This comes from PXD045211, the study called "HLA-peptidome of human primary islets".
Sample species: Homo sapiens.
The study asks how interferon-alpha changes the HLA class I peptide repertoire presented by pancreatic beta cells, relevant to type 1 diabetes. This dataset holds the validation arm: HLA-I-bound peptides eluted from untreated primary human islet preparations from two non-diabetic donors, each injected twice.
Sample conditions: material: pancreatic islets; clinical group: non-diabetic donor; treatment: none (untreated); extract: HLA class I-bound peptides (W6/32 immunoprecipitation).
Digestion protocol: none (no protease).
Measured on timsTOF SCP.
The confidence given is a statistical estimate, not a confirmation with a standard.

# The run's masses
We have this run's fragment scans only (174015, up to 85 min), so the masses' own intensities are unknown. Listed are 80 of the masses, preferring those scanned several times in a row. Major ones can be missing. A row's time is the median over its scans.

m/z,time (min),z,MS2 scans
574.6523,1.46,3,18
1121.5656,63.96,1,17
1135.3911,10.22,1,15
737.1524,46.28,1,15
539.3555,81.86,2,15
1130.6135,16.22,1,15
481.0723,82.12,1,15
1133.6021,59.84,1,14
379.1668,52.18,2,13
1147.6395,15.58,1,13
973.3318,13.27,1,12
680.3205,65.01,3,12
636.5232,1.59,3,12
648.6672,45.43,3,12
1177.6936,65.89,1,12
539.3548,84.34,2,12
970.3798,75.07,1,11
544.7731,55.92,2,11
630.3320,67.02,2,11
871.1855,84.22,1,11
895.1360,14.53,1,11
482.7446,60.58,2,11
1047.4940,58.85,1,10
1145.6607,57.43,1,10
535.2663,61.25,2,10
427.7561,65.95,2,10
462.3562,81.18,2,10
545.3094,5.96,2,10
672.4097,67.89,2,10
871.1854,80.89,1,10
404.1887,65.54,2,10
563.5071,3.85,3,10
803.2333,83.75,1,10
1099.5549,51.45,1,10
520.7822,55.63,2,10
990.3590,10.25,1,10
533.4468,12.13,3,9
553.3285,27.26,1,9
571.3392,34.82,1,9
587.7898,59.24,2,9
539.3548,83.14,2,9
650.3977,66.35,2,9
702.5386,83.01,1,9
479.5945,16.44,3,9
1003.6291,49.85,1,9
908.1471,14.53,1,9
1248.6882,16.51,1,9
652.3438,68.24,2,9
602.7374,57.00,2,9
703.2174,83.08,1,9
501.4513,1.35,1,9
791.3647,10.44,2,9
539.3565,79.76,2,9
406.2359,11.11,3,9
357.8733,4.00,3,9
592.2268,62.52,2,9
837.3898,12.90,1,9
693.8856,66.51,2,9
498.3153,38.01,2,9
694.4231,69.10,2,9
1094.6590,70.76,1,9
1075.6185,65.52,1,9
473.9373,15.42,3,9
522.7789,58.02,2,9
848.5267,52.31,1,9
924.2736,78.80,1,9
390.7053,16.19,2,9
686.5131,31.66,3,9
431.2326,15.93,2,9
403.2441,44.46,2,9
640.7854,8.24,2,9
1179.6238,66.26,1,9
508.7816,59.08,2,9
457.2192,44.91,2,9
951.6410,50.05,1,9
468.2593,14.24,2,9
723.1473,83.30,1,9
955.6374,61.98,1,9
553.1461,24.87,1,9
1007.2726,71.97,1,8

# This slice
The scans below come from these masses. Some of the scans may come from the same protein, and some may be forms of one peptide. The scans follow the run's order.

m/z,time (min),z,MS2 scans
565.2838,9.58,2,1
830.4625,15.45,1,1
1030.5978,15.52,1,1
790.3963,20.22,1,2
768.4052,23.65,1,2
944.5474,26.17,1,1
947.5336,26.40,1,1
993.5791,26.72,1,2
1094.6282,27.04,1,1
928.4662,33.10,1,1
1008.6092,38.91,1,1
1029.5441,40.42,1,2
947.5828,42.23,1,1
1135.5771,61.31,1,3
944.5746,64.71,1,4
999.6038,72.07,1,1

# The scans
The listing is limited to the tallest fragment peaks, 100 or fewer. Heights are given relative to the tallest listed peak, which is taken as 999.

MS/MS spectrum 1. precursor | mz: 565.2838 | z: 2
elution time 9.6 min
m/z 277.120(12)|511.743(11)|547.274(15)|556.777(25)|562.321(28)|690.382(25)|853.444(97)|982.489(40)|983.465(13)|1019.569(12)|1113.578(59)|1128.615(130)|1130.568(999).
Peak assignments: 562.321 [y5], 690.382 [y6], 853.444 [y7], 982.489 [y8], 277.120 [b2]
Match: FEYQGKTEK
Confidence: 99%
Other possibilities: n/a
From: Src substrate cortactin (CTTN, Q14247)

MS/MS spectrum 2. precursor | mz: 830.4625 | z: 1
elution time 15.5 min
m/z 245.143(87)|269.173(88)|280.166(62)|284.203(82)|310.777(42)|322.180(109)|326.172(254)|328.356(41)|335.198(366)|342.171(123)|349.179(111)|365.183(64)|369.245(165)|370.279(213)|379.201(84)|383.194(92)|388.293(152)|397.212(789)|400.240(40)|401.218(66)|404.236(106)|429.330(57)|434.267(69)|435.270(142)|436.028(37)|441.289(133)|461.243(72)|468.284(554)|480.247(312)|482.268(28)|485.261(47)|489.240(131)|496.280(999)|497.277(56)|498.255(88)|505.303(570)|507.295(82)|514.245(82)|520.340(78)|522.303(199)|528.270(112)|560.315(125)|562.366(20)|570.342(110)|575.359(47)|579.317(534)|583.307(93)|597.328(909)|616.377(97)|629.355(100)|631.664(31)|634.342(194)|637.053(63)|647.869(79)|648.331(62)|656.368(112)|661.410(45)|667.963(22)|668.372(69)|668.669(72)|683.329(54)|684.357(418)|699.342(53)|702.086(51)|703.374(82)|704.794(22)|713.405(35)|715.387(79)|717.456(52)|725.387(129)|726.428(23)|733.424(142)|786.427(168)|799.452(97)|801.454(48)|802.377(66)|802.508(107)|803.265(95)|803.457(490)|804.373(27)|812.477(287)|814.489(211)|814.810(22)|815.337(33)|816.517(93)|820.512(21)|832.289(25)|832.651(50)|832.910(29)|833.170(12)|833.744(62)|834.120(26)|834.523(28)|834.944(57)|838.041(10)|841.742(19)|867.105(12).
Peak assignments: 335.198 [y3], 434.267 [y4], 505.303 [y5], 634.342 [y6], 733.424 [y7], 326.172 [b3], 397.212 [b4], 496.280 [b5], 597.328 [b6], 684.357 [b7], 715.387 [y7-H2O], 379.201 [b4-H2O], 579.317 [b6-H2O], 468.284 [a5], 656.368 [a7], 812.477 [parent-H2O], 497.277 [b5 iso1]
Match: PVEAVTSK
Confidence: 99%
Other possibilities: n/a
From: Src substrate cortactin (CTTN, Q14247)

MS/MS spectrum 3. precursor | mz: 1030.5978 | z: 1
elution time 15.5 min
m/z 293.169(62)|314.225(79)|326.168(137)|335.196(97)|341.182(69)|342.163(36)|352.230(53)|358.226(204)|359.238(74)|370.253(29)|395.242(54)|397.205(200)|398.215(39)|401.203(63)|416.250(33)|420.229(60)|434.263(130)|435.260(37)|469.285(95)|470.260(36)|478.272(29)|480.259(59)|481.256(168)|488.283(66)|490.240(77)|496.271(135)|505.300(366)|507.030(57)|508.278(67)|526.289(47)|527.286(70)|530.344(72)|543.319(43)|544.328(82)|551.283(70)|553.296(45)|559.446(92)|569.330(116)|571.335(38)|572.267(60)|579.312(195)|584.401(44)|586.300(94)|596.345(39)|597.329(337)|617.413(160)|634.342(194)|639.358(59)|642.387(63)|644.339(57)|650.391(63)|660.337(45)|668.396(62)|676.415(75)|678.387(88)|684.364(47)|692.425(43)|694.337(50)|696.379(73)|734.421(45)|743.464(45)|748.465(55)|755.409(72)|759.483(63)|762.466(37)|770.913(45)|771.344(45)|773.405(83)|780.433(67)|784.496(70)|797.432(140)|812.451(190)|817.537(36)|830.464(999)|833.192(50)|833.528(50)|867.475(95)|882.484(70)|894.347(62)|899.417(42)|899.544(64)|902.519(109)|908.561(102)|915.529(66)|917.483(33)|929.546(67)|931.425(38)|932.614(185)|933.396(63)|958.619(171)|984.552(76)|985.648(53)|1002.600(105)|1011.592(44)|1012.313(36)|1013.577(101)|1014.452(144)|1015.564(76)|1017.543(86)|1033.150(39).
Against scan 2, this peptide measures about 200.14 Da heavier. Shared peaks include scan 2's y3, y4, y5 and y6.
Peak assignments: 335.196 [y3], 434.263 [y4], 505.300 [y5], 634.342 [y6], 830.464 [y8], 929.546 [y9], 526.289 [b5], 597.329 [b6], 797.432 [b8], 416.250 [y4-H2O], 488.283 [y5-NH3], 812.451 [y8-H2O], 508.278 [b5-H2O], 579.312 [b6-H2O], 678.387 [b7-H2O], 569.330 [a6], 326.168 [internal PVE], 397.205 [internal PVEA], 401.203 [internal EAVT], 496.271 [internal PVEAV], 398.215 [internal PVEA iso1], 435.260 [y4 iso1]
Match: TVPVEAVTSK
Confidence: 99%
Other possibilities: n/a
From: Src substrate cortactin (CTTN, Q14247)

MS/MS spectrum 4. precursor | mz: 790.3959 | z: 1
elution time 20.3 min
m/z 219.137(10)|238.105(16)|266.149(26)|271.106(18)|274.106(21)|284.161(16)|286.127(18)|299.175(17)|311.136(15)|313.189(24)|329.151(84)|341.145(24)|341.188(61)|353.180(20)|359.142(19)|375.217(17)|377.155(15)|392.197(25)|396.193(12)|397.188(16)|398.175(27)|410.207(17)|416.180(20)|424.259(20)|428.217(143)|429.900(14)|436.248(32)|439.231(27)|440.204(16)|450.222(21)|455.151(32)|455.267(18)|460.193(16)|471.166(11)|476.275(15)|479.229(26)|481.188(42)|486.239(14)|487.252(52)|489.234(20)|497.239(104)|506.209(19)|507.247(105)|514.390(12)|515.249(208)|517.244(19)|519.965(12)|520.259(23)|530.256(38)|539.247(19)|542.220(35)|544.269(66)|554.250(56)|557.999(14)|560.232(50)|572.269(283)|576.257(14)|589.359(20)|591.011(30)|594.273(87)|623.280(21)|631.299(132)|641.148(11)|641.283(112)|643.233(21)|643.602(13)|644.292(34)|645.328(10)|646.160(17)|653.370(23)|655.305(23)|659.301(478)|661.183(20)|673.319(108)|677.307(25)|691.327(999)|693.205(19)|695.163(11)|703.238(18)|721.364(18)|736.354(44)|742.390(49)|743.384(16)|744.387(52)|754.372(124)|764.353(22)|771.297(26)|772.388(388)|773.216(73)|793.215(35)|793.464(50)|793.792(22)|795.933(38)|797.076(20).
Peak assignments: 219.137 [y2], 450.222 [y5], 507.247 [y6], 594.273 [y7], 691.327 [y8], 284.161 [b3], 341.188 [b4], 428.217 [b5], 515.249 [b6], 572.269 [b7], 659.301 [b8], 489.234 [y6-H2O], 576.257 [y7-H2O], 673.319 [y8-H2O], 410.207 [b5-H2O], 497.239 [b6-H2O], 554.250 [b7-H2O], 641.283 [b8-H2O], 313.189 [a4], 487.252 [a6], 544.269 [a7], 631.299 [a8], 772.388 [parent-H2O], 329.151 [internal PSGS], 416.180 [internal PSGSS]
Match: VPSGSSGSL
Confidence: 99%
Other possibilities: n/a
From: CCAAT/enhancer-binding protein beta (CEBPB, P17676)

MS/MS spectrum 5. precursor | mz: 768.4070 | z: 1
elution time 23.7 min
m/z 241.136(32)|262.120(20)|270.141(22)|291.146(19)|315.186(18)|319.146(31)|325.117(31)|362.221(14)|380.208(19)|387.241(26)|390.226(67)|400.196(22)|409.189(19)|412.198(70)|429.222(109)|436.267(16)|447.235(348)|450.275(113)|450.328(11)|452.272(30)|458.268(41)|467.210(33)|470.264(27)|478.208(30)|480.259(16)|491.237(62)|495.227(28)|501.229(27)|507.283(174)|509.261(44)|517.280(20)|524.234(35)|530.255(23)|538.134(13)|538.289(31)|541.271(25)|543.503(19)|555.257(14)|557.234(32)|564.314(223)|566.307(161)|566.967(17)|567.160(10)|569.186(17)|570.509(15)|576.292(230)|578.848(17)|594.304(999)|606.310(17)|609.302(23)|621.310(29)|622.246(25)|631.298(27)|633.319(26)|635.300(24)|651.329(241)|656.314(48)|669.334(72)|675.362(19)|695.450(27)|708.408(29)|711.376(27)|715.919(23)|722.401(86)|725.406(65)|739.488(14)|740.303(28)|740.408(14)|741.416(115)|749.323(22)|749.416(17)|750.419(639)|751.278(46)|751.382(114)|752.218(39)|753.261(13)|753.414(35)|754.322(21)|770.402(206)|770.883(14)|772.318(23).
Peak assignments: 450.275 [y4], 507.283 [y5], 564.314 [y6], 711.376 [y7], 262.120 [b3], 319.146 [b4], 447.235 [b5], 594.304 [b6], 651.329 [b7], 429.222 [b5-H2O], 576.292 [b6-H2O], 633.319 [b7-H2O], 291.146 [a4], 566.307 [a6], 750.419 [parent-H2O], 751.382 [parent-NH3]
Match: GFGGKFGV
Confidence: 99%
Other possibilities: n/a
From: Src substrate cortactin (CTTN, Q14247)

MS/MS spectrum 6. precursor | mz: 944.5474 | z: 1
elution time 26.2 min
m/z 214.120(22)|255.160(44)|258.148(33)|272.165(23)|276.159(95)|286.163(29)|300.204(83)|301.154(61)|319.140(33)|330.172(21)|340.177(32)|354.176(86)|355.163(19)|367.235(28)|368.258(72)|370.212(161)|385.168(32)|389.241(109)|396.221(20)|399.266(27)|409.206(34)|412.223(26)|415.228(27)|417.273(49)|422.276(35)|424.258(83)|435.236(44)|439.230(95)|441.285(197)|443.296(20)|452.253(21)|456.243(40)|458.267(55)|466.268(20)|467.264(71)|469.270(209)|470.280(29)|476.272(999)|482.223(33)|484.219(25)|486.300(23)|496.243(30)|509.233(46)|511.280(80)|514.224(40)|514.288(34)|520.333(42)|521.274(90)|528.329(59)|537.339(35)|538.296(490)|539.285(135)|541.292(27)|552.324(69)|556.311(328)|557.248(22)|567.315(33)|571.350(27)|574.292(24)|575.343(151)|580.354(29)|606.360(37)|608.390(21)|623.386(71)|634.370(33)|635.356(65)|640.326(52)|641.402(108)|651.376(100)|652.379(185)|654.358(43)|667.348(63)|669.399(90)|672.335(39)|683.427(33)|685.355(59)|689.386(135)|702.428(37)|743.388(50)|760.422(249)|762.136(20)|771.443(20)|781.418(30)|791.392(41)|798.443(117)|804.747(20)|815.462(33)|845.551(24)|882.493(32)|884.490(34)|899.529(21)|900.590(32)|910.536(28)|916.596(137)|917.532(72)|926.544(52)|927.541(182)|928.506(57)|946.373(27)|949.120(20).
Peak assignments: 276.159 [y2], 389.241 [y3], 476.272 [y4], 575.343 [y5], 689.386 [y6], 760.422 [y7], 370.212 [b4], 469.270 [b5], 556.311 [b6], 669.399 [b7], 798.443 [b8], 258.148 [y2-H2O], 458.267 [y4-H2O], 743.388 [y7-NH3], 452.253 [b5-NH3], 538.296 [b6-H2O], 539.285 [b6-NH3], 651.376 [b7-H2O], 652.379 [b7-NH3], 781.418 [b8-NH3], 441.285 [a5], 641.402 [a7], 926.544 [parent-H2O], 214.120 [internal NV], 301.154 [internal NVS], 330.172 [internal SIE], 470.280 [b5 iso1]
Match: ALANVSIEK
Confidence: 99%
Other possibilities: n/a
From: Coatomer subunit beta (COPB1, P53618)

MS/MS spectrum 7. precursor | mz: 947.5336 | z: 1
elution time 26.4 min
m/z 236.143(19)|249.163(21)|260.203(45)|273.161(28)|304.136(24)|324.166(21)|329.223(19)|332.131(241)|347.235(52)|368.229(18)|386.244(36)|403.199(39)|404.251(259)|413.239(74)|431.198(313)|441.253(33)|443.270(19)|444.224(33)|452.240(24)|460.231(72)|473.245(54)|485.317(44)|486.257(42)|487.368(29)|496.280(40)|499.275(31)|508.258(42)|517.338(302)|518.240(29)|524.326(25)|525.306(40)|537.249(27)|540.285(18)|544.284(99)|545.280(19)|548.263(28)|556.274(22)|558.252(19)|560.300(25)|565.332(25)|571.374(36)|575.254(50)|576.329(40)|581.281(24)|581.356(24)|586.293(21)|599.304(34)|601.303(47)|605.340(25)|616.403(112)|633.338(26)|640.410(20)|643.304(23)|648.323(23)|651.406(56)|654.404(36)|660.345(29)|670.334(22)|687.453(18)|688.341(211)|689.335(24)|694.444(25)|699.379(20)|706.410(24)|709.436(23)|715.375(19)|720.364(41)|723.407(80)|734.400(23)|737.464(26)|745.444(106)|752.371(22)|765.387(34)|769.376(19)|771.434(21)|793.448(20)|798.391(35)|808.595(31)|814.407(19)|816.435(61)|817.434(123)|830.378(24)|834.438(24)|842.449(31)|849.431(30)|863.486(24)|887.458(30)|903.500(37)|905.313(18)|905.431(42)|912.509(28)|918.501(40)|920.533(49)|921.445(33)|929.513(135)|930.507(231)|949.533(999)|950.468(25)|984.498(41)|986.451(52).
Peak assignments: 260.203 [y2], 347.235 [y3], 404.251 [y4], 517.338 [y5], 616.403 [y6], 745.444 [y7], 332.131 [b3], 431.198 [b4], 544.284 [b5], 601.303 [b6], 688.341 [b7], 816.435 [b8], 329.223 [y3-H2O], 386.244 [y4-H2O], 670.334 [b7-H2O], 304.136 [a3], 403.199 [a4], 660.345 [a7], 929.513 [parent-H2O], 930.507 [parent-NH3], 273.161 [internal GSK], 413.239 [internal AEVI], 545.280 [b5 iso1], 689.335 [b7 iso1]
Match: MAEVIGSKL
Confidence: 99%
Other possibilities: n/a
From: Midasin (MDN1, Q9NU22)

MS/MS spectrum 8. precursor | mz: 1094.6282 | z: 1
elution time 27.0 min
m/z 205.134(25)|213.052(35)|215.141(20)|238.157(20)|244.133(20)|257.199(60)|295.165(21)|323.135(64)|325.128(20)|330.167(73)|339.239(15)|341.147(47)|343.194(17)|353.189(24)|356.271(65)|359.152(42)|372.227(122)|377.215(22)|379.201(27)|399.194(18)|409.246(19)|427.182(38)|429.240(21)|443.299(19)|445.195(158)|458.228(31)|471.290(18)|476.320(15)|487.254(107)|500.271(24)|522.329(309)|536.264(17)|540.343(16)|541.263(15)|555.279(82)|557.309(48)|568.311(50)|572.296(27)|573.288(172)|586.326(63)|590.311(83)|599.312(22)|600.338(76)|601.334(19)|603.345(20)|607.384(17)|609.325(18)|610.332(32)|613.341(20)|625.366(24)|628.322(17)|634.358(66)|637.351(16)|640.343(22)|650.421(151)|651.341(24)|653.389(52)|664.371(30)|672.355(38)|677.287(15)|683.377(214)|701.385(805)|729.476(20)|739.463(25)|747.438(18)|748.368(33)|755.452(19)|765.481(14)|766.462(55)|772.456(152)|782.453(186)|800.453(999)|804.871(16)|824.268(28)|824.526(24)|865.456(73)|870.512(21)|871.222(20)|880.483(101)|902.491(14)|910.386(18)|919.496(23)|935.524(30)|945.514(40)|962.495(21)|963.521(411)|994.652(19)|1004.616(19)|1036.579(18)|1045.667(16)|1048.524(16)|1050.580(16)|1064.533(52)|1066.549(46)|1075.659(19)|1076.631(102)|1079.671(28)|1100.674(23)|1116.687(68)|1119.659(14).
Peak assignments: 295.165 [y2], 522.329 [y4], 650.421 [y5], 880.483 [y7], 215.141 [b2], 330.167 [b3], 445.195 [b4], 573.288 [b5], 701.385 [b6], 800.453 [b7], 963.521 [b8], 747.438 [y6-H2O], 427.182 [b4-H2O], 555.279 [b5-H2O], 683.377 [b6-H2O], 782.453 [b7-H2O], 945.514 [b8-H2O], 772.456 [a7], 935.524 [a8], 244.133 [internal DK], 257.199 [internal KK], 356.271 [internal KKV], 359.152 [internal DDK], 372.227 [internal DKK], 471.290 [internal DKKV], 487.254 [internal DDKK]
Match: TLDDKKVYL
Confidence: 99%
Other possibilities: n/a
From: Coiled-coil domain-containing protein 93 (CCDC93, Q567U6)

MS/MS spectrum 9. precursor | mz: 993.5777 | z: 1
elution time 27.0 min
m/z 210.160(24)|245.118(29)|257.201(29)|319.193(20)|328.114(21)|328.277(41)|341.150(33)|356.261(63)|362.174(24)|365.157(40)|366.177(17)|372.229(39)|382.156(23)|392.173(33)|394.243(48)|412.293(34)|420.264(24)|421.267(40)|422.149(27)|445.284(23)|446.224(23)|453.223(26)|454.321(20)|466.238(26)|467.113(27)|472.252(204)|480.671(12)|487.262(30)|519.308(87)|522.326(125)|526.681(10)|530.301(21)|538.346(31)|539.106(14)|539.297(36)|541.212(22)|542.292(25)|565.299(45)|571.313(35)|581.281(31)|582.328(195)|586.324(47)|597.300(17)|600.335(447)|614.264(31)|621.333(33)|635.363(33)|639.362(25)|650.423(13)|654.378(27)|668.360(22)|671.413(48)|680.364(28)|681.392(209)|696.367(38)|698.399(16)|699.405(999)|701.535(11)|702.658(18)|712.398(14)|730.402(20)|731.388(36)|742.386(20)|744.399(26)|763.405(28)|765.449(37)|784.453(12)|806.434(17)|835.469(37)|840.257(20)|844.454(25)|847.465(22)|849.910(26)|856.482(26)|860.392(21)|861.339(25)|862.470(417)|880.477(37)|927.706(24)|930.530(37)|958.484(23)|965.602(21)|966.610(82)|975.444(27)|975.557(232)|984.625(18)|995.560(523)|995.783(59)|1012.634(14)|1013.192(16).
Compared with scan 8, this peptide measures about 101.05 Da lighter. Recurring here: scan 8's y4, y5 and y7. Moved by the same mass: scan 8's b6 to 600.335 (b5 here), b7 to 699.405 (b6 here), b8 to 862.470 (b7 here).
Peak assignments: 522.326 [y4], 650.423 [y5], 765.449 [y6], 880.477 [y7], 600.335 [b5], 699.405 [b6], 862.470 [b7], 582.328 [b5-H2O], 681.392 [b6-H2O], 844.454 [b7-H2O], 671.413 [a6], 975.557 [parent-H2O], 257.201 [internal KK], 356.261 [internal KKV], 372.229 [internal DKK]
Match: LDDKKVYL
Confidence: 99%
Other possibilities: n/a
From: Coiled-coil domain-containing protein 93 (CCDC93, Q567U6)

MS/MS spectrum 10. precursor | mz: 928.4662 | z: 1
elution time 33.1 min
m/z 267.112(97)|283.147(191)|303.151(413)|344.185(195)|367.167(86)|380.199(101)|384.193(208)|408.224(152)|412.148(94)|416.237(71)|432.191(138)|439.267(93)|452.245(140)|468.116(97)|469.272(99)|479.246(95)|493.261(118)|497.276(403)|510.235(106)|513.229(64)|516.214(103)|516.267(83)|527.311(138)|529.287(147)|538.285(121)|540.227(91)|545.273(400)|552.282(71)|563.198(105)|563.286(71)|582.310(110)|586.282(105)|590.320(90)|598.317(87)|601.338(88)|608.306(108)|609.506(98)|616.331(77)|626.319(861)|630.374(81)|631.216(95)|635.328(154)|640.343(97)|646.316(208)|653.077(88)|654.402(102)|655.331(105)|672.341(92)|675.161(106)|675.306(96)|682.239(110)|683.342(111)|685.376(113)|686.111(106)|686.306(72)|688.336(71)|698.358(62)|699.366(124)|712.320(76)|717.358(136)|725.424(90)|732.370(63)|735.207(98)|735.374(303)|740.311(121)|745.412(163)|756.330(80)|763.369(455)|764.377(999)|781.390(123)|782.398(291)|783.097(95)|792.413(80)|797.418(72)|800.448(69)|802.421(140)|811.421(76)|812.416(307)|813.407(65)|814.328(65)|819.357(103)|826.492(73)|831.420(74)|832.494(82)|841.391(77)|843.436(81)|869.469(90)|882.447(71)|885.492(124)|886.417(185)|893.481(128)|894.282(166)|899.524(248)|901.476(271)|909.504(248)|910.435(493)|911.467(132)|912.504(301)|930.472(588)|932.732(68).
Peak assignments: 303.151 [y2], 432.191 [y3], 545.273 [y4], 646.316 [y5], 717.358 [y6], 831.420 [y7], 283.147 [b3], 384.193 [b4], 497.276 [b5], 626.319 [b6], 763.369 [b7], 699.366 [y6-H2O], 813.407 [y7-H2O], 367.167 [b4-NH3], 479.246 [b5-H2O], 608.306 [b6-H2O], 598.317 [a6], 735.374 [a7], 910.435 [parent-H2O], 911.467 [parent-NH3], 344.185 [internal TLE], 380.199 [internal LEH]
Match: PNATLEHF
Confidence: 99%
Other possibilities: n/a
From: Ceramide synthase 2 (CERS2, Q96G23)

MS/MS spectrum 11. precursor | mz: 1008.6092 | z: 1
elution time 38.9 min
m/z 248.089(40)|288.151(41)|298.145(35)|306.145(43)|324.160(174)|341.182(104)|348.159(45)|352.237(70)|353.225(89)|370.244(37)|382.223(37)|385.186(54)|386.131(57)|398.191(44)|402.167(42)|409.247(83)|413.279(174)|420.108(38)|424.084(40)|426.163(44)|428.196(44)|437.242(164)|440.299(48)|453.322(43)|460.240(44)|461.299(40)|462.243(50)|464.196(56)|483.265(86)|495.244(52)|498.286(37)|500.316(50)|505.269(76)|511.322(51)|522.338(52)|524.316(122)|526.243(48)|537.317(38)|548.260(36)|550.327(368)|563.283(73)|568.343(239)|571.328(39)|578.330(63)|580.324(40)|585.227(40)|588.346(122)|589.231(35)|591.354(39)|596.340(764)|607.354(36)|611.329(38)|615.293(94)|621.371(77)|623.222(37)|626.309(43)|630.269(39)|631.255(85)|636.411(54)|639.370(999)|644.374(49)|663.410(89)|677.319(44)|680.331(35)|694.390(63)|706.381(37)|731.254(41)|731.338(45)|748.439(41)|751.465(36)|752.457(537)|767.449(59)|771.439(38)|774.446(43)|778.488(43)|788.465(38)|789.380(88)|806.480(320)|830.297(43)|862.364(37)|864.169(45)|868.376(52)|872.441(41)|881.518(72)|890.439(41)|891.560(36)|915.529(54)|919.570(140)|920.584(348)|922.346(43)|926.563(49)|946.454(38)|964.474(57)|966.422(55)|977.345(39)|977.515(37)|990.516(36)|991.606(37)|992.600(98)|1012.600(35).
Peak assignments: 413.279 [y4], 639.370 [y6], 752.457 [y7], 370.244 [b3], 596.340 [b5], 806.480 [b7], 919.570 [b8], 524.316 [y5-H2O], 621.371 [y6-H2O], 578.330 [b5-H2O], 788.465 [b7-H2O], 568.343 [a5], 778.488 [a7], 891.560 [a8], 991.606 [parent-NH3], 306.145 [internal PEP-H2O], 324.160 [internal PEP], 437.242 [internal LPEP], 550.327 [internal PEPLL]
Match: KQLPEPLLA
Confidence: 99%
Other possibilities: n/a
From: CCAAT/enhancer-binding protein beta (CEBPB, P17676)

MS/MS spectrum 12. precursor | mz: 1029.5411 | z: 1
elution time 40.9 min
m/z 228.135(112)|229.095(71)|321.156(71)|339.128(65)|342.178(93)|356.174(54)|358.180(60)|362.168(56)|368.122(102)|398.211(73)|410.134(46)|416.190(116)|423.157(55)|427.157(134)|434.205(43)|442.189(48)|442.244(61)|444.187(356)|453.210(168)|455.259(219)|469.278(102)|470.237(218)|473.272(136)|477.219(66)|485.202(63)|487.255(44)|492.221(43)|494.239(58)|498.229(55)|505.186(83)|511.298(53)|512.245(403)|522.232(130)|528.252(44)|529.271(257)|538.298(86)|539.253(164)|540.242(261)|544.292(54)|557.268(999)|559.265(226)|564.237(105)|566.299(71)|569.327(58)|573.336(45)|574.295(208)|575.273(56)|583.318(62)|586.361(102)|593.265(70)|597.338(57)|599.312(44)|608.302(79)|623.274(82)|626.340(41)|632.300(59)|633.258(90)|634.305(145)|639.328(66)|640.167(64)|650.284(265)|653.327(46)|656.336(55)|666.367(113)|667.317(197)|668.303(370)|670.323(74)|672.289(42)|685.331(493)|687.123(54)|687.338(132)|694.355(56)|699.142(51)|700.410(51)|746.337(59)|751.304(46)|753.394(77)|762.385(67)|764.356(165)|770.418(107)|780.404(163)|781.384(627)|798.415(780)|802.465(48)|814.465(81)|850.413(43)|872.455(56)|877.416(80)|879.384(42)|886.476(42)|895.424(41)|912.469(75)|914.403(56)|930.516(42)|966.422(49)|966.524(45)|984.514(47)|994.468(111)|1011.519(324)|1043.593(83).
Peak assignments: 473.272 [y4], 586.361 [y5], 700.410 [y6], 814.465 [y7], 444.187 [b4], 557.268 [b5], 685.331 [b6], 798.415 [b7], 912.469 [b8], 455.259 [y4-H2O], 569.327 [y5-NH3], 427.157 [b4-NH3], 539.253 [b5-H2O], 540.242 [b5-NH3], 667.317 [b6-H2O], 668.303 [b6-NH3], 780.404 [b7-H2O], 781.384 [b7-NH3], 895.424 [b8-NH3], 416.190 [a4], 529.271 [a5], 770.418 [a7], 1011.519 [parent-H2O], 228.135 [internal NL], 229.095 [internal NN], 342.178 [internal NNL], 469.278 [internal NLQI], 470.237 [internal QNNL]
Match: SQNNLQINV
Confidence: 99%
Other possibilities: n/a
From: GRIP and coiled-coil domain-containing protein 2 (GCC2, Q8IWJ2)

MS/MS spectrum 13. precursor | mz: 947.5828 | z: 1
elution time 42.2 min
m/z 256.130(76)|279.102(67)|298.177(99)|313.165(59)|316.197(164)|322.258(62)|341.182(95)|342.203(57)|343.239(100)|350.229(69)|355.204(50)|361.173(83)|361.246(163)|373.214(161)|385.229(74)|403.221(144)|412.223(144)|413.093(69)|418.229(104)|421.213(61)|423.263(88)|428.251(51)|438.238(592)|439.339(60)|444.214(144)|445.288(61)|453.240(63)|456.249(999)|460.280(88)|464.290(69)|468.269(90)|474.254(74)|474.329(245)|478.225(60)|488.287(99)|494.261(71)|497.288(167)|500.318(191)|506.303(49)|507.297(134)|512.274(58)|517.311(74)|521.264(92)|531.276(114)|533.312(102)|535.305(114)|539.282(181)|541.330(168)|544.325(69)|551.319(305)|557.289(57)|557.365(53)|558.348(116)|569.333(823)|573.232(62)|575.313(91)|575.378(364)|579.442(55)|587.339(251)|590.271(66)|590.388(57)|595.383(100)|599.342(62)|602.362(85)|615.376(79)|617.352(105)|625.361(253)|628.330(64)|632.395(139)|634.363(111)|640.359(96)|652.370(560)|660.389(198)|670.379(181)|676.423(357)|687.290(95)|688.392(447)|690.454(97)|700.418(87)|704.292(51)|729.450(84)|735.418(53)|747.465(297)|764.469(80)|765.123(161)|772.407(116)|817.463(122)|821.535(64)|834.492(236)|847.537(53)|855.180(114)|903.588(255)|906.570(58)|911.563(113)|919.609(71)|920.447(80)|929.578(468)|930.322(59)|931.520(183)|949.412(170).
Peak assignments: 361.246 [y3], 474.329 [y4], 575.378 [y5], 676.423 [y6], 747.465 [y7], 373.214 [b4], 474.254 [b5], 587.339 [b6], 688.392 [b7], 343.239 [y3-H2O], 557.365 [y5-H2O], 558.348 [y5-NH3], 729.450 [y7-H2O], 355.204 [b4-H2O], 456.249 [b5-H2O], 569.333 [b6-H2O], 670.379 [b7-H2O], 660.389 [a7], 929.578 [parent-H2O]
Match: SLATTLTKI
Confidence: 99%
Other possibilities: n/a
From: Coatomer subunit beta (COPB1, P53618)

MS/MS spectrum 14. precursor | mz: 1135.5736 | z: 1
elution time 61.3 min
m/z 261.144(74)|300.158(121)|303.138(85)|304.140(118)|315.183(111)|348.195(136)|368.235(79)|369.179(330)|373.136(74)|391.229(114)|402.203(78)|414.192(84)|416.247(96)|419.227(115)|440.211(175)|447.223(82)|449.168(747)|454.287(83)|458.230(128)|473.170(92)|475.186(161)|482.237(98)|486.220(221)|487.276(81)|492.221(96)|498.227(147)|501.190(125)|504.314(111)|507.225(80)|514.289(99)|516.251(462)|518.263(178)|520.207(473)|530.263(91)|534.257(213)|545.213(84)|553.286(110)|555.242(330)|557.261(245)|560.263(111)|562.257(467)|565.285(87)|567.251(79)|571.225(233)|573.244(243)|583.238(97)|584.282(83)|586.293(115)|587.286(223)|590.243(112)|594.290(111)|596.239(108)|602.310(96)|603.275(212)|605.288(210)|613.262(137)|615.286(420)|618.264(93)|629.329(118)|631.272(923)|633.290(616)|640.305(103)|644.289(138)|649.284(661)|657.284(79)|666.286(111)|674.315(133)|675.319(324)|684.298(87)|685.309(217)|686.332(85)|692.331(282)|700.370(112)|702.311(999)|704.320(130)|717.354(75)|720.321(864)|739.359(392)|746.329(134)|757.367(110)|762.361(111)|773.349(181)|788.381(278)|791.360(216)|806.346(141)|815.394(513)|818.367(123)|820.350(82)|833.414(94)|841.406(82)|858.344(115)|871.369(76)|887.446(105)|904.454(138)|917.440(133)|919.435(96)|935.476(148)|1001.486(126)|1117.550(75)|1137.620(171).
Peak assignments: 416.247 [y4], 487.276 [y5], 602.310 [y6], 788.381 [y8], 935.476 [y9], 348.195 [b3], 534.257 [b5], 649.284 [b6], 720.321 [b7], 833.414 [b8], 904.454 [b9], 584.282 [y6-H2O], 917.440 [y9-H2O], 516.251 [b5-H2O], 631.272 [b6-H2O], 702.311 [b7-H2O], 815.394 [b8-H2O], 1001.486 [b10-NH3], 692.331 [a7], 1117.550 [parent-H2O], 300.158 [internal DAL], 373.136 [internal GEDA], 447.223 [internal IFGE], 449.168 [internal FGED]
Match: SIFGEDALANV
Confidence: 99%
Other possibilities: n/a
From: Coatomer subunit beta (COPB1, P53618)

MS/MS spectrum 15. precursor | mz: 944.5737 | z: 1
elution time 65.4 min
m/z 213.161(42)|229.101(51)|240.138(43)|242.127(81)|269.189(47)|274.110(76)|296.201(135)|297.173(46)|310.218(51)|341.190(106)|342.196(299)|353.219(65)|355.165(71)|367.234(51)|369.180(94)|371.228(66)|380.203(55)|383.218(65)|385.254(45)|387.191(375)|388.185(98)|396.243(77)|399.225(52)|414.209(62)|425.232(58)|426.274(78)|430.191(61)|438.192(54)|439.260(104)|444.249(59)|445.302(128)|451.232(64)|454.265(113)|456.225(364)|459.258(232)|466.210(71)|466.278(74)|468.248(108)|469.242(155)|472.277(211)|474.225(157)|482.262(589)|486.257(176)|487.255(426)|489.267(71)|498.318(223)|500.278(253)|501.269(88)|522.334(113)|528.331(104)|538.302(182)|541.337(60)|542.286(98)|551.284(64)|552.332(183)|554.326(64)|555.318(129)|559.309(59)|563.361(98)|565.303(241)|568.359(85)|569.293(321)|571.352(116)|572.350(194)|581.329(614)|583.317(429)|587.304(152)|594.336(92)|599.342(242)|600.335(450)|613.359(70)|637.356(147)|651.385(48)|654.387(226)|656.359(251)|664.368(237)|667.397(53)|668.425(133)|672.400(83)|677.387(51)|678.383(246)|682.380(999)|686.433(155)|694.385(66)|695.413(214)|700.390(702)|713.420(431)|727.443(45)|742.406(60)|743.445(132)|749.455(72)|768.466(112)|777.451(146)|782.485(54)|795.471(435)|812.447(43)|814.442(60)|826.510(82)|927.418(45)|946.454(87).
Peak assignments: 445.302 [y4], 387.191 [b4], 500.278 [b5], 599.342 [b6], 700.390 [b7], 369.180 [b4-H2O], 482.262 [b5-H2O], 581.329 [b6-H2O], 682.380 [b7-H2O], 795.471 [b8-H2O], 472.277 [a5], 571.352 [a6], 672.400 [a7]
Match: GSIEIVTIL
Confidence: 60%
Other possibilities: LLDGTVTLI, probability 25%; GILTDVTLL, probability 5%
Different peptides fit this precursor.

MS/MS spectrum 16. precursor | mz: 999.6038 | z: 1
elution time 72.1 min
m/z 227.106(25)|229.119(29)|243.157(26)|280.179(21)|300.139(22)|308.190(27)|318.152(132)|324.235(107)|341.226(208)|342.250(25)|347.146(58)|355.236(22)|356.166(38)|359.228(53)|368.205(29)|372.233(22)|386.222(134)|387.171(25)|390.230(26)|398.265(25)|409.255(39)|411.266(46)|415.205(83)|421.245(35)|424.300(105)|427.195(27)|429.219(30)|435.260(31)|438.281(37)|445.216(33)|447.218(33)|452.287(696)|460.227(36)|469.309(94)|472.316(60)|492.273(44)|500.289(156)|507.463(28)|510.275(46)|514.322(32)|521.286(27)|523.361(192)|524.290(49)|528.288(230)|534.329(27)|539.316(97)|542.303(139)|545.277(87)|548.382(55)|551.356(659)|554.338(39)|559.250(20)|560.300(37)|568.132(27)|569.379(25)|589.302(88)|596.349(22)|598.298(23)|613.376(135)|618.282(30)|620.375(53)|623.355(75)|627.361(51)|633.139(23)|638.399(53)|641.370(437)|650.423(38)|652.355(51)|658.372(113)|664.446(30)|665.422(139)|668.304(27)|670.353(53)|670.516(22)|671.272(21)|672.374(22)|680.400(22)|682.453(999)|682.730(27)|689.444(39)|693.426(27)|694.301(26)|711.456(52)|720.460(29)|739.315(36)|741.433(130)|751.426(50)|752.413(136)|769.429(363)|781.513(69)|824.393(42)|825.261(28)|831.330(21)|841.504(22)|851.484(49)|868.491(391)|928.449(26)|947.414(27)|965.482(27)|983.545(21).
Peak assignments: 359.228 [y3], 472.316 [y4], 682.453 [y6], 781.513 [y7], 318.152 [b3], 415.205 [b4], 528.288 [b5], 641.370 [b6], 769.429 [b7], 868.491 [b8], 665.422 [y6-NH3], 510.275 [b5-H2O], 623.355 [b6-H2O], 751.426 [b7-H2O], 752.413 [b7-NH3], 851.484 [b8-NH3], 500.289 [a5], 613.376 [a6], 741.433 [a7], 324.235 [internal PLL], 355.236 [internal LLQ], 452.287 [internal PLLQ], 551.356 [internal PLLQV]
Match: SMVPLLQVI
Confidence: 99%
Other possibilities: n/a
From: Ubiquitin-protein ligase E3C (UBE3C, Q15386)

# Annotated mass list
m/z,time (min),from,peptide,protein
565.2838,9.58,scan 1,FEYQGKTEK,CTTN
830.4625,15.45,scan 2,PVEAVTSK,CTTN
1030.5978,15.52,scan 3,TVPVEAVTSK,CTTN
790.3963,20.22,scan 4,VPSGSSGSL,CEBPB
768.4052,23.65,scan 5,GFGGKFGV,CTTN
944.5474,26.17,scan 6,ALANVSIEK,COPB1
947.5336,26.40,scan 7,MAEVIGSKL,MDN1
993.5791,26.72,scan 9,LDDKKVYL,CCDC93
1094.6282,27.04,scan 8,TLDDKKVYL,CCDC93
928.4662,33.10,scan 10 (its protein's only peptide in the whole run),PNATLEHF,CERS2 (rests on one peptide)
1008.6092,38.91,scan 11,KQLPEPLLA,CEBPB
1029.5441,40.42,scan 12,SQNNLQINV,GCC2
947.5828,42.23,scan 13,SLATTLTKI,COPB1
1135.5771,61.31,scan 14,SIFGEDALANV,COPB1
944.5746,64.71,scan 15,GSIEIVTIL (uncertain),-
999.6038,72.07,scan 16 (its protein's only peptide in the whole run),SMVPLLQVI,UBE3C (rests on one peptide)

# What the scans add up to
- Scans 1, 2, 3 and 5: 4 peptides of Src substrate cortactin (CTTN, Q14247). These scans cover residues 120-127, 139-147 and 337-346 of its 550 residues.
- Scans 4 and 11: 2 peptides of CCAAT/enhancer-binding protein beta (CEBPB, P17676). These scans cover residues 216-224 and 332-340 of its 345 residues.
- Scans 6, 13 and 14: 3 peptides of Coatomer subunit beta (COPB1, P53618). These scans cover residues 556-564 and 899-913 of its 953 residues.
- Scans 8 and 9: 2 peptides of Coiled-coil domain-containing protein 93 (CCDC93, Q567U6). These scans cover residues 524-532 of its 631 residues.